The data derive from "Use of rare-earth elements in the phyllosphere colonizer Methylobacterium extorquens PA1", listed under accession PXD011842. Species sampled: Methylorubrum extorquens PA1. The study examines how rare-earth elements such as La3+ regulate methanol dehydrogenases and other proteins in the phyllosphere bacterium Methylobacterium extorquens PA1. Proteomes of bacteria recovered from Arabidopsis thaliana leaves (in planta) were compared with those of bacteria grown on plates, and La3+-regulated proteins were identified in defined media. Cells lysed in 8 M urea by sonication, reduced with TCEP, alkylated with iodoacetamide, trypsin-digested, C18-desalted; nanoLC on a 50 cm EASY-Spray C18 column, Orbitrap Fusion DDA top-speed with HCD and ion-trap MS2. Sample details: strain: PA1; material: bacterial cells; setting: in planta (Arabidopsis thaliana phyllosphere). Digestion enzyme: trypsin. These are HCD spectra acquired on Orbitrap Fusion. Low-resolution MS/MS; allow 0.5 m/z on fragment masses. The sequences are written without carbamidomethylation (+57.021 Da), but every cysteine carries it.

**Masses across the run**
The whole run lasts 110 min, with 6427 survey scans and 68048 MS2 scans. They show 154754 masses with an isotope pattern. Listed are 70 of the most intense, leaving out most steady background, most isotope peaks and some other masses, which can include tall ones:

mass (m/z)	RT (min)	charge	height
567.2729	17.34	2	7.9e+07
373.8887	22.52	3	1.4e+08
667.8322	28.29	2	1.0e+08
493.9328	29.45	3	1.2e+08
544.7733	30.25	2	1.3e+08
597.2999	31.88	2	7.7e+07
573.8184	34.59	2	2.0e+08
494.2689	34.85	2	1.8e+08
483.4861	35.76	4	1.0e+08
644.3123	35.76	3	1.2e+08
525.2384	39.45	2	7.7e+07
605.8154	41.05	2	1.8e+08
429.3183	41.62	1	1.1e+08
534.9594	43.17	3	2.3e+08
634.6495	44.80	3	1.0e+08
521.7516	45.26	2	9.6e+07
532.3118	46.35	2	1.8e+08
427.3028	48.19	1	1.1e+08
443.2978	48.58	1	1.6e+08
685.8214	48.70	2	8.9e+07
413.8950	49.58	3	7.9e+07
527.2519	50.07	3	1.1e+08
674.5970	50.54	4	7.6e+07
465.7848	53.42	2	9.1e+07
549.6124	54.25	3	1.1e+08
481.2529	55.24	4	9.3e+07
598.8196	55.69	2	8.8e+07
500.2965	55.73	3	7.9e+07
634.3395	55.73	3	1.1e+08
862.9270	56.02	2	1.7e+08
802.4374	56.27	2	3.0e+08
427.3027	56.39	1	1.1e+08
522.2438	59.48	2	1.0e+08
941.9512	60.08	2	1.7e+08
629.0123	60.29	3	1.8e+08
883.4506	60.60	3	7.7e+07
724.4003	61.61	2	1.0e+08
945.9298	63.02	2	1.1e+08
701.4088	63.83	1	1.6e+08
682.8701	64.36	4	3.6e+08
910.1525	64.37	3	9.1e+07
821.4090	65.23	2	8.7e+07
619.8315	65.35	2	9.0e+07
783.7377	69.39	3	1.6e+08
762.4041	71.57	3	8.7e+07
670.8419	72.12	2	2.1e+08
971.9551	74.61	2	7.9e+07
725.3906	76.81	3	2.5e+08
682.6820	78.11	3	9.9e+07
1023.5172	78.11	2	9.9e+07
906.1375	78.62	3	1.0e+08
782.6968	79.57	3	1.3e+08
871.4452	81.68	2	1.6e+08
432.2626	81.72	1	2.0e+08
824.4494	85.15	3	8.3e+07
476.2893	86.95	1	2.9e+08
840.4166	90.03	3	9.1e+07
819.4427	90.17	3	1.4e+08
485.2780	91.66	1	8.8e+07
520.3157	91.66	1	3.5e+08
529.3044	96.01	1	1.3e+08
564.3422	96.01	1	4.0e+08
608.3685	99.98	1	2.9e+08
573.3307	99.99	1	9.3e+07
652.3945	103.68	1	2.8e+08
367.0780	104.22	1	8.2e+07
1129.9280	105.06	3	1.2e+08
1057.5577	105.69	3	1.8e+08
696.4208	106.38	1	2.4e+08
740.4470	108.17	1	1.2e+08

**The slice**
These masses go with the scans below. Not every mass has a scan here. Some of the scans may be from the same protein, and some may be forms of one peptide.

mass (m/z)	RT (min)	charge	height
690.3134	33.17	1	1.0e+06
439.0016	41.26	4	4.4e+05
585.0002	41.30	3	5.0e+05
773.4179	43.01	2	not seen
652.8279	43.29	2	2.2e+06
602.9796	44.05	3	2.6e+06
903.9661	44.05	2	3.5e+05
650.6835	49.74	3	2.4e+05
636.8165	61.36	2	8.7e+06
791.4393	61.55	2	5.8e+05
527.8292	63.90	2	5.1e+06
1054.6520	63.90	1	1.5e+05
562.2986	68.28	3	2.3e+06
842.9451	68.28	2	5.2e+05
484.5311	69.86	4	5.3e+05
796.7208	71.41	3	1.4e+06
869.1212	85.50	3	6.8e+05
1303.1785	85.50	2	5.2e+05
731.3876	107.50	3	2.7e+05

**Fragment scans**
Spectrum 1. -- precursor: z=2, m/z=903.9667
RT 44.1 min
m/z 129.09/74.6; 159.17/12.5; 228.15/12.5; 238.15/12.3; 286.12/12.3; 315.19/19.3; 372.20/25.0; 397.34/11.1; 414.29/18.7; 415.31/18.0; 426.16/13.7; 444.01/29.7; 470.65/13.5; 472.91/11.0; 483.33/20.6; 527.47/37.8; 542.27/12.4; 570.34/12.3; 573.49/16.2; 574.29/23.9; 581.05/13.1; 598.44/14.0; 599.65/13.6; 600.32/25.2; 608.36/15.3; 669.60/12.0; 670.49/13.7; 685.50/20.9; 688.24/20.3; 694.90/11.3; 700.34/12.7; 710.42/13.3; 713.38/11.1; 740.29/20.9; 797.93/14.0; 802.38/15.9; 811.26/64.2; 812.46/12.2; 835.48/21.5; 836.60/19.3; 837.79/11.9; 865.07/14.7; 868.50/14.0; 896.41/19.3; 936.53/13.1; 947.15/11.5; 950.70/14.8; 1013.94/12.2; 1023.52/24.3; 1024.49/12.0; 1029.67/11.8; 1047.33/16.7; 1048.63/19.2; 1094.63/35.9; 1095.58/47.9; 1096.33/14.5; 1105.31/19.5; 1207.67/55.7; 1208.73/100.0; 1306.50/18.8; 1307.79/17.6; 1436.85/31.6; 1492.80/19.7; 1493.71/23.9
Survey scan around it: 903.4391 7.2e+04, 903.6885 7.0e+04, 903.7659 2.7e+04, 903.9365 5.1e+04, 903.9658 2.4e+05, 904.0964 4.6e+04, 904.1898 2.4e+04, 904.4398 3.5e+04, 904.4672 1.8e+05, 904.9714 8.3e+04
Fragment assignments: 573.49 y5, 688.24 y6, 835.48 y7, 936.53 y8, 1023.52 y9, 1094.63 y10, 1207.67 y11, 1306.50 y12, 1492.80 y14, 811.26 y15++, 315.19 b3, 372.20 b4, 600.32 b6, 713.38 b7, 483.33 b5-H2O, 159.17 a2, 685.50 a7, 1024.49 y9 iso1
Assignment: SVKGEVIASTFDEPATR
Confidence: 0.99
Next best: none found
Protein: Transcription termination factor Rho (rho, A0A2N9AUW6, Methylorubrum extorquens)

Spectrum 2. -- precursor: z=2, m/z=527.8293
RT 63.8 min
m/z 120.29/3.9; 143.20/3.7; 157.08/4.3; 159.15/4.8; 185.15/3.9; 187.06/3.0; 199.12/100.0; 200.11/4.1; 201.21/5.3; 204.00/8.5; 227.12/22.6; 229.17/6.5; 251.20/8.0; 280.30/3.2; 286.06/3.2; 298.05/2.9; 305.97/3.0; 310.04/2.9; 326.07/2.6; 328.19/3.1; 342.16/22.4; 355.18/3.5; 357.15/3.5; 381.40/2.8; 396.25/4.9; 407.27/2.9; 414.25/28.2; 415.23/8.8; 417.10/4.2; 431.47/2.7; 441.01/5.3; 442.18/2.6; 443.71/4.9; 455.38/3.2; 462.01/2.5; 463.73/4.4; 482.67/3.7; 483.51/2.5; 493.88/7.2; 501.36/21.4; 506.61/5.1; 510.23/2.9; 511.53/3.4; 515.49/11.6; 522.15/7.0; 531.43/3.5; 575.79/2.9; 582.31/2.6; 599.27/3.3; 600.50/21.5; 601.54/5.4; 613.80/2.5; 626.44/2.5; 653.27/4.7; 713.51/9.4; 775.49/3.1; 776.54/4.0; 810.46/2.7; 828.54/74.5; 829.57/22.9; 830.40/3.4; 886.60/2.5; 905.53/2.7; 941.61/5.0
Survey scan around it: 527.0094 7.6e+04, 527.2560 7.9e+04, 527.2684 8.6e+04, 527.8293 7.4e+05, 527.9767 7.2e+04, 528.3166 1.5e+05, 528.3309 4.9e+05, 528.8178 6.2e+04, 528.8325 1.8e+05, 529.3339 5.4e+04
Fragment assignments: 204.00 y2, 414.25 y4, 501.36 y5, 600.50 y6, 713.51 y7, 828.54 y8, 941.61 y9, 227.12 b2, 342.16 b3, 455.38 b4, 396.25 y4-H2O, 582.31 y6-H2O, 810.46 y8-H2O, 199.12 a2, 415.23 y4 iso1, 601.54 y6 iso1, 829.57 y8 iso1
Assignment: IIDIVSPIGK
Confidence: 0.99
Next best: none found
Protein: Transcription termination factor Rho (rho, A0A2N9AUW6, Methylorubrum extorquens)

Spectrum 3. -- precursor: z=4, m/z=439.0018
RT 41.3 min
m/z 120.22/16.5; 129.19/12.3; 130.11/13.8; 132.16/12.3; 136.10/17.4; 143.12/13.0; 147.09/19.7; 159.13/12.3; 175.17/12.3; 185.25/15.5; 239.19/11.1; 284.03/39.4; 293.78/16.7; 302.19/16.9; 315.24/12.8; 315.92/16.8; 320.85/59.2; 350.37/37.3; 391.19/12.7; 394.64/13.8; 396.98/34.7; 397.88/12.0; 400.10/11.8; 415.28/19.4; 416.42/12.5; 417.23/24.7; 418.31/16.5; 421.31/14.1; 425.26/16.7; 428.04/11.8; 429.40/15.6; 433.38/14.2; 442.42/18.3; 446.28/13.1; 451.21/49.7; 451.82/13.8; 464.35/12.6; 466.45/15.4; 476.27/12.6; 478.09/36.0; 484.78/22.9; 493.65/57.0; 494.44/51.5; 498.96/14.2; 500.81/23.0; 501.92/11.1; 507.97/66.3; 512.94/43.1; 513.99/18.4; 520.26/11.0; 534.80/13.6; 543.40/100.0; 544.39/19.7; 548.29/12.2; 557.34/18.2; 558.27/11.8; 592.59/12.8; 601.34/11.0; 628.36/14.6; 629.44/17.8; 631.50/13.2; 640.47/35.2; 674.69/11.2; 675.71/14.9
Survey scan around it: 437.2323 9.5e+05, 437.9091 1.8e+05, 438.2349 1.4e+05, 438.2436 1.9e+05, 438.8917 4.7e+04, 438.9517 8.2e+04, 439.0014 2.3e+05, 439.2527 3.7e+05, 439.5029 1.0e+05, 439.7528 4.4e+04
Fragment assignments: 147.09 y1, 446.28 y4, 543.40 y5, 640.47 y6, 320.85 y6++, 451.21 b8++, 507.97 b9++, 557.34 b10++, 544.39 y5 iso1
Assignment: SGTRKEELLVPPDALK
Confidence: 0.99
Next best: none found
Protein: Transcription termination factor Rho (rho, A0A2N9AUW6, Methylorubrum extorquens)

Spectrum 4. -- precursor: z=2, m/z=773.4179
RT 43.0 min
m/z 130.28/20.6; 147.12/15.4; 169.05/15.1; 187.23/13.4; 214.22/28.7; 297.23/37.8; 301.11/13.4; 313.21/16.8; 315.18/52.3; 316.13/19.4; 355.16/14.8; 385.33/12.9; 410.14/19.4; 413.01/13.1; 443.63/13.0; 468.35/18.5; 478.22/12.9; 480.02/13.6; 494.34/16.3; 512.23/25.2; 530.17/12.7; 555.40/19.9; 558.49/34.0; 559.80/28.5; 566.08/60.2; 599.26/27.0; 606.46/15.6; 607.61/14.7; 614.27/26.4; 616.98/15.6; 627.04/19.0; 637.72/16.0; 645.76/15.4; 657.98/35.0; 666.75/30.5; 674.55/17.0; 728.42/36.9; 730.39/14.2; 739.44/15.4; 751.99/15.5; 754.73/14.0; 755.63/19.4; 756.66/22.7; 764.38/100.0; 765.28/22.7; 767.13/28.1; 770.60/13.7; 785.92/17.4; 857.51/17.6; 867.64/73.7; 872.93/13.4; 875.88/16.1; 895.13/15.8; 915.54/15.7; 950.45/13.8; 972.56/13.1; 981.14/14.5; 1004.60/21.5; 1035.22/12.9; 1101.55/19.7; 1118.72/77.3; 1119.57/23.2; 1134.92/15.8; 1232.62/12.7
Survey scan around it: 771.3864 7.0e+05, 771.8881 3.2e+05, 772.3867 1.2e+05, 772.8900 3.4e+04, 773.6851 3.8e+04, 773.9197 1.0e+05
Fragment assignments: 147.12 y1, 614.27 y5, 728.42 y6, 857.51 y7, 1004.60 y8, 1118.72 y9, 559.80 y9++, 666.75 y11++, 214.22 b2, 315.18 b3, 1101.55 y9-NH3, 657.98 y11-H2O++, 297.23 b3-H2O, 410.14 b4-H2O, 915.54 b8-NH3, 764.38 precursor-H2O++, 1119.57 y9 iso1
Assignment: VNTINFENPEKIK
Confidence: 0.99
Next best: none found
Protein: Transcription termination factor Rho (rho, A0A2N9AUW6, Methylorubrum extorquens)

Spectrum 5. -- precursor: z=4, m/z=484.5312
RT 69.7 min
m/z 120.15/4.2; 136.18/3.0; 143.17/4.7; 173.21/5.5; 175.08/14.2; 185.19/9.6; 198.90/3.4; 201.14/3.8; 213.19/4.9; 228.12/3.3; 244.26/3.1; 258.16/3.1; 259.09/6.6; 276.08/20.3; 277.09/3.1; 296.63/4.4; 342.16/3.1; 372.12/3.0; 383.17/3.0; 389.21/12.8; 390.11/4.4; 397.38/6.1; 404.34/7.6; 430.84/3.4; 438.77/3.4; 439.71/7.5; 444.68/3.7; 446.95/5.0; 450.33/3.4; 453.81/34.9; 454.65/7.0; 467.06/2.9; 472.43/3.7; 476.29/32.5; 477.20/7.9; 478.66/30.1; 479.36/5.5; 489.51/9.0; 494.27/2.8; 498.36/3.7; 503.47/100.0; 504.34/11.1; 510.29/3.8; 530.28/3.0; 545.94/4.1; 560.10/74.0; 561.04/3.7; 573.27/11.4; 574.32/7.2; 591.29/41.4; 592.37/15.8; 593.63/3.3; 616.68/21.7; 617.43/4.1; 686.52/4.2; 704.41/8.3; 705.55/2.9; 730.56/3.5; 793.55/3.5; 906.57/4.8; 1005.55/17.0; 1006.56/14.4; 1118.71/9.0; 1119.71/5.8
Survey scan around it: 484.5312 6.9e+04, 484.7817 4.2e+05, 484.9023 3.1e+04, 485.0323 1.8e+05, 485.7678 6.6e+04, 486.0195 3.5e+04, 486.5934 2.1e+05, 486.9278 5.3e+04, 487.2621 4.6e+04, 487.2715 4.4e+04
Fragment assignments: 175.08 y1, 276.08 y2, 389.21 y3, 476.29 y4, 591.29 y5, 704.41 y6, 213.19 b2, 342.16 b3, 479.36 b4, 404.34 b7++, 906.57 b8, 453.81 b8++, 1005.55 b9, 503.47 b9++, 1118.71 b10, 560.10 b10++, 616.68 b11++, 730.56 b13++, 258.16 y2-H2O, 259.09 y2-NH3, 573.27 y5-H2O, 185.19 a2, 390.11 y3 iso1, 477.20 y4 iso1, 592.37 y5 iso1, 705.55 y6 iso1, 1119.71 b10 iso1
Assignment: LVEHGRDVVILLDSITR
Confidence: 0.99
Next best: none found
Protein: Transcription termination factor Rho (rho, A0A2N9AUW6, Methylorubrum extorquens)

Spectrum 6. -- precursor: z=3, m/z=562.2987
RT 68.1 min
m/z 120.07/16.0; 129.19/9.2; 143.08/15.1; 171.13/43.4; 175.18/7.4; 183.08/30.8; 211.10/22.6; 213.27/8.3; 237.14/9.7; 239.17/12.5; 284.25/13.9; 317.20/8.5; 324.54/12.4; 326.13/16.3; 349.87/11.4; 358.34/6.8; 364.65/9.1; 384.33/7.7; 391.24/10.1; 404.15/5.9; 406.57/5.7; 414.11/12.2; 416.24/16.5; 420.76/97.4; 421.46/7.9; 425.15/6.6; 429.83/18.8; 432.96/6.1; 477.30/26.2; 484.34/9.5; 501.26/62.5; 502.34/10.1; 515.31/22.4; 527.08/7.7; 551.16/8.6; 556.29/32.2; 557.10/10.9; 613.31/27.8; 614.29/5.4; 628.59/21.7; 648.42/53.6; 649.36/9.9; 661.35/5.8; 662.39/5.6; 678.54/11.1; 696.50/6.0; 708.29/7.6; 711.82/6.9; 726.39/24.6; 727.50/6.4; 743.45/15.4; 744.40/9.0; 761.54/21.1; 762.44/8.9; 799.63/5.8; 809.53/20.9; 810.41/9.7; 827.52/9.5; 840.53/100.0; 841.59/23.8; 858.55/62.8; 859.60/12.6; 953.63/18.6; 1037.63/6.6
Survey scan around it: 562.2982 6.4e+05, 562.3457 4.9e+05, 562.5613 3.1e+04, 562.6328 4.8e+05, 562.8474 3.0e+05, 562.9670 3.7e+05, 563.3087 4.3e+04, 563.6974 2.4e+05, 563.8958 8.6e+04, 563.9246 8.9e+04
Fragment assignments: 175.18 y1, 404.15 y3, 501.26 y4, 648.42 y5, 761.54 y6, 858.55 y7, 429.83 y7++, 237.14 b2, 384.33 b3, 613.31 b5, 726.39 b6, 827.52 b7, 414.11 b7++, 1037.63 b9, 743.45 y6-H2O, 420.76 y7-H2O++, 708.29 b6-H2O, 556.29 precursor-H2O+++, 120.07 F immonium, 502.34 y4 iso1, 614.29 b5 iso1, 649.36 y5 iso1, 727.50 b6 iso1, 762.44 y6 iso1, 859.60 y7 iso1
Assignment: VHFDNLTPLFPTQR
Confidence: 0.99
Next best: none found
Protein: Transcription termination factor Rho (rho, A0A2N9AUW6, Methylorubrum extorquens)

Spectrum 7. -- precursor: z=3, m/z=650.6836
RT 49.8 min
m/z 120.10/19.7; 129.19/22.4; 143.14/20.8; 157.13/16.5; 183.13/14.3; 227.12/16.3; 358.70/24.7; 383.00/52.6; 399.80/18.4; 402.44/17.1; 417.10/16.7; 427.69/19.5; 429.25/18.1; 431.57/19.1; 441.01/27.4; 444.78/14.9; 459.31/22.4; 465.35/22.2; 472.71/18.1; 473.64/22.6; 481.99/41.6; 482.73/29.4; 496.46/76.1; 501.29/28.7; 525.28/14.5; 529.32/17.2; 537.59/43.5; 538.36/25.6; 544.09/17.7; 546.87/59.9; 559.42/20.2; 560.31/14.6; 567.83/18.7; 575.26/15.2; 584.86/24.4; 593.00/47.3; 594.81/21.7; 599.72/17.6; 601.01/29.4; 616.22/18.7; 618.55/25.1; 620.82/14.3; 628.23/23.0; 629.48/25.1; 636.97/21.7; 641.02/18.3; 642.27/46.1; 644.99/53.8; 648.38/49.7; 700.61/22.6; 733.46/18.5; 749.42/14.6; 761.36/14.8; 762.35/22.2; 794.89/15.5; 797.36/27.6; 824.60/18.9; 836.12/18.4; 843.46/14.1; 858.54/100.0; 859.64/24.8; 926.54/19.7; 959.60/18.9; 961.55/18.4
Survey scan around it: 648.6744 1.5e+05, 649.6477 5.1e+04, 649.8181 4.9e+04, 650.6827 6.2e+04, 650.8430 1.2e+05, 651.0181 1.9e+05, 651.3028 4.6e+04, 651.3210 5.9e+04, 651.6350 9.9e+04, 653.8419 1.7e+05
Relative to scan 6, the neutral mass is about 265.15 Da heavier. The peaks in common include scan 6's y4, y5, y6 and y7. Moved by the same mass, divided by the ion's charge: scan 6's b7++ to 546.87 (b9++ here).
Fragment assignments: 501.29 y4, 648.38 y5, 761.36 y6, 858.54 y7, 959.60 y8, 183.13 b3++, 383.00 b6++, 496.46 b8++, 546.87 b9++, 824.60 b14++, 593.00 b15+++, 157.13 y1-H2O, 644.99 precursor-H2O+++, 120.10 F immonium, 859.64 y7 iso1
Assignment: HKVHFDNLTPLFPTQR
Confidence: 0.99
Next best: none found
Protein: Transcription termination factor Rho (rho, A0A2N9AUW6, Methylorubrum extorquens)

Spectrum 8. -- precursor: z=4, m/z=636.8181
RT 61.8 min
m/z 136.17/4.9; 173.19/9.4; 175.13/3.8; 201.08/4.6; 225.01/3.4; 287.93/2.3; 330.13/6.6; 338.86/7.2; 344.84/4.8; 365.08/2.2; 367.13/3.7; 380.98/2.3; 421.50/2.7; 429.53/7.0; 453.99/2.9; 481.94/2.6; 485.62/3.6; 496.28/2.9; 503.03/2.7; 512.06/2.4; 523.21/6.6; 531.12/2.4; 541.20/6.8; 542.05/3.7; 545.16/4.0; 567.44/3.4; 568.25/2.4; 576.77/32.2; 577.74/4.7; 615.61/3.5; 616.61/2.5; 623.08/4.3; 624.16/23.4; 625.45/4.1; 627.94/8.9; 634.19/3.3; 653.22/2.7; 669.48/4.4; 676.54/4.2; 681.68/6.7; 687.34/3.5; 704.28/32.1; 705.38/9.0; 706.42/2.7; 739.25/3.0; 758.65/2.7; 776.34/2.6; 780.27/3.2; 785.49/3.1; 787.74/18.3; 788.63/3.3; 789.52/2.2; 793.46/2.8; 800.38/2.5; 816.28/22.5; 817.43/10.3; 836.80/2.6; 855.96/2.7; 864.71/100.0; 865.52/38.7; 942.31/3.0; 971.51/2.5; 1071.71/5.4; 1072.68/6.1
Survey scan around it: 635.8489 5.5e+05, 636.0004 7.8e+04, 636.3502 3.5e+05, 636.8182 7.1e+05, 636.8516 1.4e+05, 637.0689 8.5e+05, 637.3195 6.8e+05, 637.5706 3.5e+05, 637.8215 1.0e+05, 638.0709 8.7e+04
Fragment assignments: 175.13 y1, 624.16 y10++, 816.28 y14++, 864.71 y15++, 576.77 y15+++, 225.01 b2, 541.20 b5, 704.28 b6, 971.51 b9, 523.21 b5-H2O, 800.38 b7-NH3, 787.74 y13++ or b14++, 136.17 Y immonium, 705.38 b6 iso1
Assignment: SHDSNYLPGPDDIYISPTQIRR
Confidence: 0.99
Next best: none found
Protein: Transcription termination factor Rho (rho, A0A2N9AUW6, Methylorubrum extorquens)

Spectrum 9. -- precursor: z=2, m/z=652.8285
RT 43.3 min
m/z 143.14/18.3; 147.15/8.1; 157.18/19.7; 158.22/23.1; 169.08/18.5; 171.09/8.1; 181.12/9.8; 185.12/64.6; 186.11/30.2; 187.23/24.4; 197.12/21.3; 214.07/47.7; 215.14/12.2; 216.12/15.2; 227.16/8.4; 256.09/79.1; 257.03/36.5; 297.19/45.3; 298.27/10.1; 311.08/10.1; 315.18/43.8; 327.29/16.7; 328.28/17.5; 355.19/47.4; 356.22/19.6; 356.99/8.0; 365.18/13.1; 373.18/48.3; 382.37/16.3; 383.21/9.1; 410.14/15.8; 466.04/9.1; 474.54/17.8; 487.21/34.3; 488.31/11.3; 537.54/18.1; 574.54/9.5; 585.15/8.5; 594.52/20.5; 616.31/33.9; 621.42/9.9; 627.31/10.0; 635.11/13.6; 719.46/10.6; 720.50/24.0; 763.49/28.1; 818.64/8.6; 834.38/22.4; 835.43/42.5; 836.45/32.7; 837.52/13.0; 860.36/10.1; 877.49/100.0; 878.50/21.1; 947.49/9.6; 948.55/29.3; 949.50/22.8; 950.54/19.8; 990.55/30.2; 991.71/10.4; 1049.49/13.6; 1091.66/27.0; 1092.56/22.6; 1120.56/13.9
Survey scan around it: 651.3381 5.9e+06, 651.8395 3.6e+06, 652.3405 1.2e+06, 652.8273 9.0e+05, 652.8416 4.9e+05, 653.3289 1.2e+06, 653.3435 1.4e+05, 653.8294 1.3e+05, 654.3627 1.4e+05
Against scan 4, the neutral mass is about 241.18 Da lighter. Recurring here: scan 4's b2, b3 and y1. Moved by the same mass: that scan's y5 to 373.18 (y3 here), y6 to 487.21 (y4 here), y7 to 616.31 (y5 here), y8 to 763.49 (y6 here), y9 to 877.49 (y7 here).
Fragment assignments: 147.15 y1, 373.18 y3, 487.21 y4, 616.31 y5, 763.49 y6, 382.37 y6++, 877.49 y7, 990.55 y8, 1091.66 y9, 214.07 b2, 315.18 b3, 860.36 y7-NH3, 197.12 b2-NH3, 297.19 b3-H2O, 410.14 b4-H2O, 488.31 y4 iso1, 878.50 y7 iso1, 991.71 y8 iso1, 1092.56 y9 iso1
Assignment: VNTINFENPEK
Confidence: 0.99
Next best: none found
Protein: Transcription termination factor Rho (rho, A0A2N9AUW6, Methylorubrum extorquens)

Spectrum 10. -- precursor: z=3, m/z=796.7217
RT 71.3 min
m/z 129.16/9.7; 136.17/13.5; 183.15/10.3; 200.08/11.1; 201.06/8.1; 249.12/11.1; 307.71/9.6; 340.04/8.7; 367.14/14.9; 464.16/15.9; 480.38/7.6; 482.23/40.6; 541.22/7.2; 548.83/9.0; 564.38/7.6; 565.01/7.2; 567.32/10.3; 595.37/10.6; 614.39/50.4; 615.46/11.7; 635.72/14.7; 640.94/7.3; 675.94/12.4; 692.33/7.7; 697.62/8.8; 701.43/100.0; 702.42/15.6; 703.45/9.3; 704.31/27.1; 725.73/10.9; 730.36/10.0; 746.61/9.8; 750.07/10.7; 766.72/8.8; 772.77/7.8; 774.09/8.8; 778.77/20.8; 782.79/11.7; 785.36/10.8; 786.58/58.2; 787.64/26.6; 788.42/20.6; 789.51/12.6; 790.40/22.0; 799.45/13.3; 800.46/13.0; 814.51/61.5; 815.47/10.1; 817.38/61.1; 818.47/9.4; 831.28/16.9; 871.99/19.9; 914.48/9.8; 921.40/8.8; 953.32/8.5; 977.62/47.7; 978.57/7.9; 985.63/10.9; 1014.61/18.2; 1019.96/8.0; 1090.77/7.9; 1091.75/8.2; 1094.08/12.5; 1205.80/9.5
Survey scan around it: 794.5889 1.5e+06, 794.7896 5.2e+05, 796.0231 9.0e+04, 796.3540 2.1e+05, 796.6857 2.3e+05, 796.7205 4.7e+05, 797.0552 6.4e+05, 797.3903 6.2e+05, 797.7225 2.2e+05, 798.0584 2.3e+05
Compared with scan 8, this peptide measures about 156.10 Da lighter. Shared peaks include scan 8's b5 and b6. Moved by the same mass, divided by the ion's charge: that scan's y15++ to 786.58 (y14++ here).
Fragment assignments: 614.39 y5, 307.71 y5++, 701.43 y6, 814.51 y7, 977.62 y8, 1090.77 y9, 1205.80 y10, 786.58 y14++, 340.04 b3, 541.22 b5, 704.31 b6, 817.38 b7, 914.48 b8, 480.38 y8-H2O++, 799.45 b7-H2O, 640.94 b12-H2O++, 136.17 Y immonium, 615.46 y5 iso1, 702.42 y6 iso1, 815.47 y7 iso1, 818.47 b7 iso1, 978.57 y8 iso1
Assignment: SHDSNYLPGPDDIYISPTQIR
Confidence: 0.99
Next best: none found
Protein: Transcription termination factor Rho (rho, A0A2N9AUW6, Methylorubrum extorquens)

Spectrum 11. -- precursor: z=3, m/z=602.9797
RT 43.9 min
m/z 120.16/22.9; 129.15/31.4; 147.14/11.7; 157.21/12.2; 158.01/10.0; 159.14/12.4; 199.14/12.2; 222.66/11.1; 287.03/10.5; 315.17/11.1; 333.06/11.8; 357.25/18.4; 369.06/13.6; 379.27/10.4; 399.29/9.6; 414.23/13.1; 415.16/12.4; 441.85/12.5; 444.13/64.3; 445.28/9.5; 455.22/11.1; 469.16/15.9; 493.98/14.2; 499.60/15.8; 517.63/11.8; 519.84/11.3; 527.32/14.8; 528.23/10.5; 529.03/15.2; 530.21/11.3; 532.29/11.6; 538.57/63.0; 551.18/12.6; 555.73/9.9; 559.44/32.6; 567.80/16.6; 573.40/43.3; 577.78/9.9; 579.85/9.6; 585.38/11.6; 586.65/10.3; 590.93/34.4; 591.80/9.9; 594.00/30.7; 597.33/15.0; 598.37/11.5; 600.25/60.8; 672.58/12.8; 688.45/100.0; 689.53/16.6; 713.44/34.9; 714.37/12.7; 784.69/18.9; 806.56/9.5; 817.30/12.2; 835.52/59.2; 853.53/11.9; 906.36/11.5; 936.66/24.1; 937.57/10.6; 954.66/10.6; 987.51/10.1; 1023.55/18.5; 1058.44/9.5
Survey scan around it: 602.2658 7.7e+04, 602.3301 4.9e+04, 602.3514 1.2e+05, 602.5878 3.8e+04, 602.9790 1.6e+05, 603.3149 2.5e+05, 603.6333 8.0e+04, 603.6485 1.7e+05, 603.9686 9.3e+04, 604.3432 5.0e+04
Same neutral mass as scan 1, at another charge and at about the same time. Recurring here: that scan's b3, b6, b7, y5, y6, y7, y8 and y9.
Fragment assignments: 444.13 y4, 573.40 y5, 688.45 y6, 835.52 y7, 936.66 y8, 469.16 y8++, 1023.55 y9, 315.17 b3, 600.25 b6, 713.44 b7, 784.69 b8, 817.30 b16++, 157.21 y1-H2O, 954.66 b10-H2O, 159.14 a2, 597.33 precursor-H2O+++, 120.16 F immonium, 445.28 y4 iso1, 689.53 y6 iso1, 714.37 b7 iso1, 937.57 y8 iso1
Assignment: SVKGEVIASTFDEPATR
Confidence: 0.99
Next best: none found
Protein: Transcription termination factor Rho (rho, A0A2N9AUW6, Methylorubrum extorquens)

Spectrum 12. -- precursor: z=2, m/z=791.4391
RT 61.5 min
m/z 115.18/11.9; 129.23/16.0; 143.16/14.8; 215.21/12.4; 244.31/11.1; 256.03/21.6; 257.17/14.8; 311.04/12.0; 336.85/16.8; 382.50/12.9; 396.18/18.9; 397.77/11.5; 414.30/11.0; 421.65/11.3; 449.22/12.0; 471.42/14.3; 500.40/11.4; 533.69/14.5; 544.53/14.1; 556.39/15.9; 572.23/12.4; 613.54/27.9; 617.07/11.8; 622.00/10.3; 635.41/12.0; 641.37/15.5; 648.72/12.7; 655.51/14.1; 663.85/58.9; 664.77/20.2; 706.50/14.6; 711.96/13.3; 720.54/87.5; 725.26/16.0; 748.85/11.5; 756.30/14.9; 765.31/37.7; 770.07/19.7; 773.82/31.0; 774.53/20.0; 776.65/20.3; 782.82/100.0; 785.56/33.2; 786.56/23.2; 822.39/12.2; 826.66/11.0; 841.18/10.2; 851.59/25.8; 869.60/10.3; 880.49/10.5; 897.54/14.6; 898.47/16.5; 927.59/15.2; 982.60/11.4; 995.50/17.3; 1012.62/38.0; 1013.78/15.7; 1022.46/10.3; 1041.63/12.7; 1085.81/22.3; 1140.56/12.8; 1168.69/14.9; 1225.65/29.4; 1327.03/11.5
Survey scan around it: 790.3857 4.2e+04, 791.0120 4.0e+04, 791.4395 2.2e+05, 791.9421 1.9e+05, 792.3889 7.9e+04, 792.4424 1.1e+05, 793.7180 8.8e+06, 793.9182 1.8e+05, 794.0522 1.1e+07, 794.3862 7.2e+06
Fragment assignments: 244.31 y2, 641.37 y5, 826.66 y7, 897.54 y8, 449.22 y8++, 1012.62 y9, 556.39 y10++, 1168.69 y11, 1225.65 y12, 613.54 y12++, 663.85 y13++, 720.54 y14++, 143.16 b1, 256.03 b2, 414.30 b4, 471.42 b5, 756.30 b8, 880.49 y8-NH3, 995.50 y9-NH3, 396.18 b4-H2O, 115.18 a1, 782.82 precursor-H2O++, 1013.78 y9 iso1
Assignment: [Carbamyl]-VLTGGVDANALQRPK
Confidence: 0.85
Next best: none found
Protein: Transcription termination factor Rho (rho, A0A2N9AUW6, Methylorubrum extorquens)

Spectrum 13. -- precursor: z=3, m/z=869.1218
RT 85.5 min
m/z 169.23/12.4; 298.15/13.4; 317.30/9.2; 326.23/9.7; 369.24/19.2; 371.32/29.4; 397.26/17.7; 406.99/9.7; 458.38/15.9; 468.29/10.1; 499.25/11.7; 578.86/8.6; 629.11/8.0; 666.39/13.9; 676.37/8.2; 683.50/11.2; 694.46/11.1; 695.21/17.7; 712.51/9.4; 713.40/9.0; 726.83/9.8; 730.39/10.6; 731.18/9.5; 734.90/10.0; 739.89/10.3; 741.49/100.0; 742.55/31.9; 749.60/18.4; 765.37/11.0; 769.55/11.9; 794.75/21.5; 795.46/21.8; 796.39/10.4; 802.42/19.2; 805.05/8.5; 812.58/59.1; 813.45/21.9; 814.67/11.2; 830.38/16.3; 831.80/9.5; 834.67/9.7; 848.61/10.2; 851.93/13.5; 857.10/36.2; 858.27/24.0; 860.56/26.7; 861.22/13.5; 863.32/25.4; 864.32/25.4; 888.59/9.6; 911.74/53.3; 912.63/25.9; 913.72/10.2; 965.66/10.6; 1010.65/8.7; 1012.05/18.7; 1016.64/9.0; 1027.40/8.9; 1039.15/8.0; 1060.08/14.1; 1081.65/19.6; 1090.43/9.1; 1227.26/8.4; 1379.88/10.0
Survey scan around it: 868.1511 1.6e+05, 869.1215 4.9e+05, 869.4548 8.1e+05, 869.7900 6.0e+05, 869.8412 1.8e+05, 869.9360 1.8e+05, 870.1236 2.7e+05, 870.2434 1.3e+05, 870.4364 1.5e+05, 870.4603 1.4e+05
Fragment assignments: 458.38 y4, 741.49 y7, 371.32 y7++, 812.58 y8, 406.99 y8++, 911.74 y9, 1010.65 y10, 1081.65 y11, 317.30 b3, 730.39 b7, 795.46 y8-NH3, 863.32 precursor-H2O+++, 742.55 y7 iso1, 796.39 y8-NH3 iso1, 912.63 y9 iso1
Assignment: TSQNDALTPVEAPAEAVVAPADLVAR
Confidence: 0.90
Next best: none found
Protein: Transcription termination factor Rho (rho, A0A2N9AUW6, Methylorubrum extorquens)

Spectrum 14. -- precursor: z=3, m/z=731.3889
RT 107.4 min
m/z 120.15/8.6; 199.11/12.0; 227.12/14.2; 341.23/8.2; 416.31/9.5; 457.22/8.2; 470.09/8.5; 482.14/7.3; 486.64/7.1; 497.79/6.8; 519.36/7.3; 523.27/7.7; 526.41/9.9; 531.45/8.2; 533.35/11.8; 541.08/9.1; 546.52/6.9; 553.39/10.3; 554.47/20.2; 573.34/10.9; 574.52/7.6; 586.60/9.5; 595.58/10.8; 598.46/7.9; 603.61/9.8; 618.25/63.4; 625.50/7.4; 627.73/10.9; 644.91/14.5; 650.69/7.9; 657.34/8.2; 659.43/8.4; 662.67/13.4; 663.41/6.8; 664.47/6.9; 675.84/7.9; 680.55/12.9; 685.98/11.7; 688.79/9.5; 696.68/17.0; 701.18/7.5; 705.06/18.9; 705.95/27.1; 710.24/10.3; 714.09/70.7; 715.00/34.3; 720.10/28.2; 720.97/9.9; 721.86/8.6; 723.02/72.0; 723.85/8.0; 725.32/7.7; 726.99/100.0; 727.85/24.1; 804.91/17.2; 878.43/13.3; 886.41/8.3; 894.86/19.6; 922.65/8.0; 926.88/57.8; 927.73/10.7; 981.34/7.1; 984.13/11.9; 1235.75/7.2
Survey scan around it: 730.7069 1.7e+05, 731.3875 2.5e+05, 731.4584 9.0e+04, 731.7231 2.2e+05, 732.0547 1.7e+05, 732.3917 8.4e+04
Fragment assignments: 416.31 y3, 531.45 y4, 922.65 y7, 526.41 y8++, 1235.75 y10, 675.84 y11++, 804.91 y14++, 878.43 y15++, 926.88 y16++, 227.12 b2, 341.23 b3, 199.11 a2, 618.25 y10++ or y16+++, 120.15 F immonium
Assignment: ILNPM[Oxidation]GVTDAIEFLMDKLR
Confidence: 0.99
Next best: none found
Protein: Transcription termination factor Rho (rho, A0A2N9AUW6, Methylorubrum extorquens)

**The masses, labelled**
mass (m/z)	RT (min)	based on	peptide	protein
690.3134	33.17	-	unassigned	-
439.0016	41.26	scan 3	SGTRKEELLVPPDALK	rho
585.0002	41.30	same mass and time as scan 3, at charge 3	SGTRKEELLVPPDALK	rho
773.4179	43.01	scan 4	VNTINFENPEKIK	rho
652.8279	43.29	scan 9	VNTINFENPEK	rho
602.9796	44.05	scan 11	SVKGEVIASTFDEPATR	rho
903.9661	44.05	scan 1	SVKGEVIASTFDEPATR	rho
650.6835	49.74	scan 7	HKVHFDNLTPLFPTQR	rho
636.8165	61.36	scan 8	SHDSNYLPGPDDIYISPTQIRR	rho
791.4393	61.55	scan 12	[Carbamyl]-VLTGGVDANALQRPK	rho
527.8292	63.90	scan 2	IIDIVSPIGK	rho
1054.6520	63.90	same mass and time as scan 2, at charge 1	IIDIVSPIGK	rho
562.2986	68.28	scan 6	VHFDNLTPLFPTQR	rho
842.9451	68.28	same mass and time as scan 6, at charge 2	VHFDNLTPLFPTQR	rho
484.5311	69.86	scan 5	LVEHGRDVVILLDSITR	rho
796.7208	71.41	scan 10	SHDSNYLPGPDDIYISPTQIR	rho
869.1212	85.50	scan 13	TSQNDALTPVEAPAEAVVAPADLVAR	rho
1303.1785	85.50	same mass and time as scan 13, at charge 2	TSQNDALTPVEAPAEAVVAPADLVAR	rho
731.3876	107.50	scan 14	ILNPM[Oxidation]GVTDAIEFLMDKLR	rho

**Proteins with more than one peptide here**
- Scans 1, 2, 3, 4, 5, 6, 7, 8, 9, 10, 11, 12, 13 and 14: 13 peptides of Transcription termination factor Rho (rho, A0A2N9AUW6, Methylorubrum extorquens). These scans cover residues 42-67, 136-157, 185-213, 230-239, 291-307, 322-338, 353-367, 432-447 and 455-473 of its 487 residues.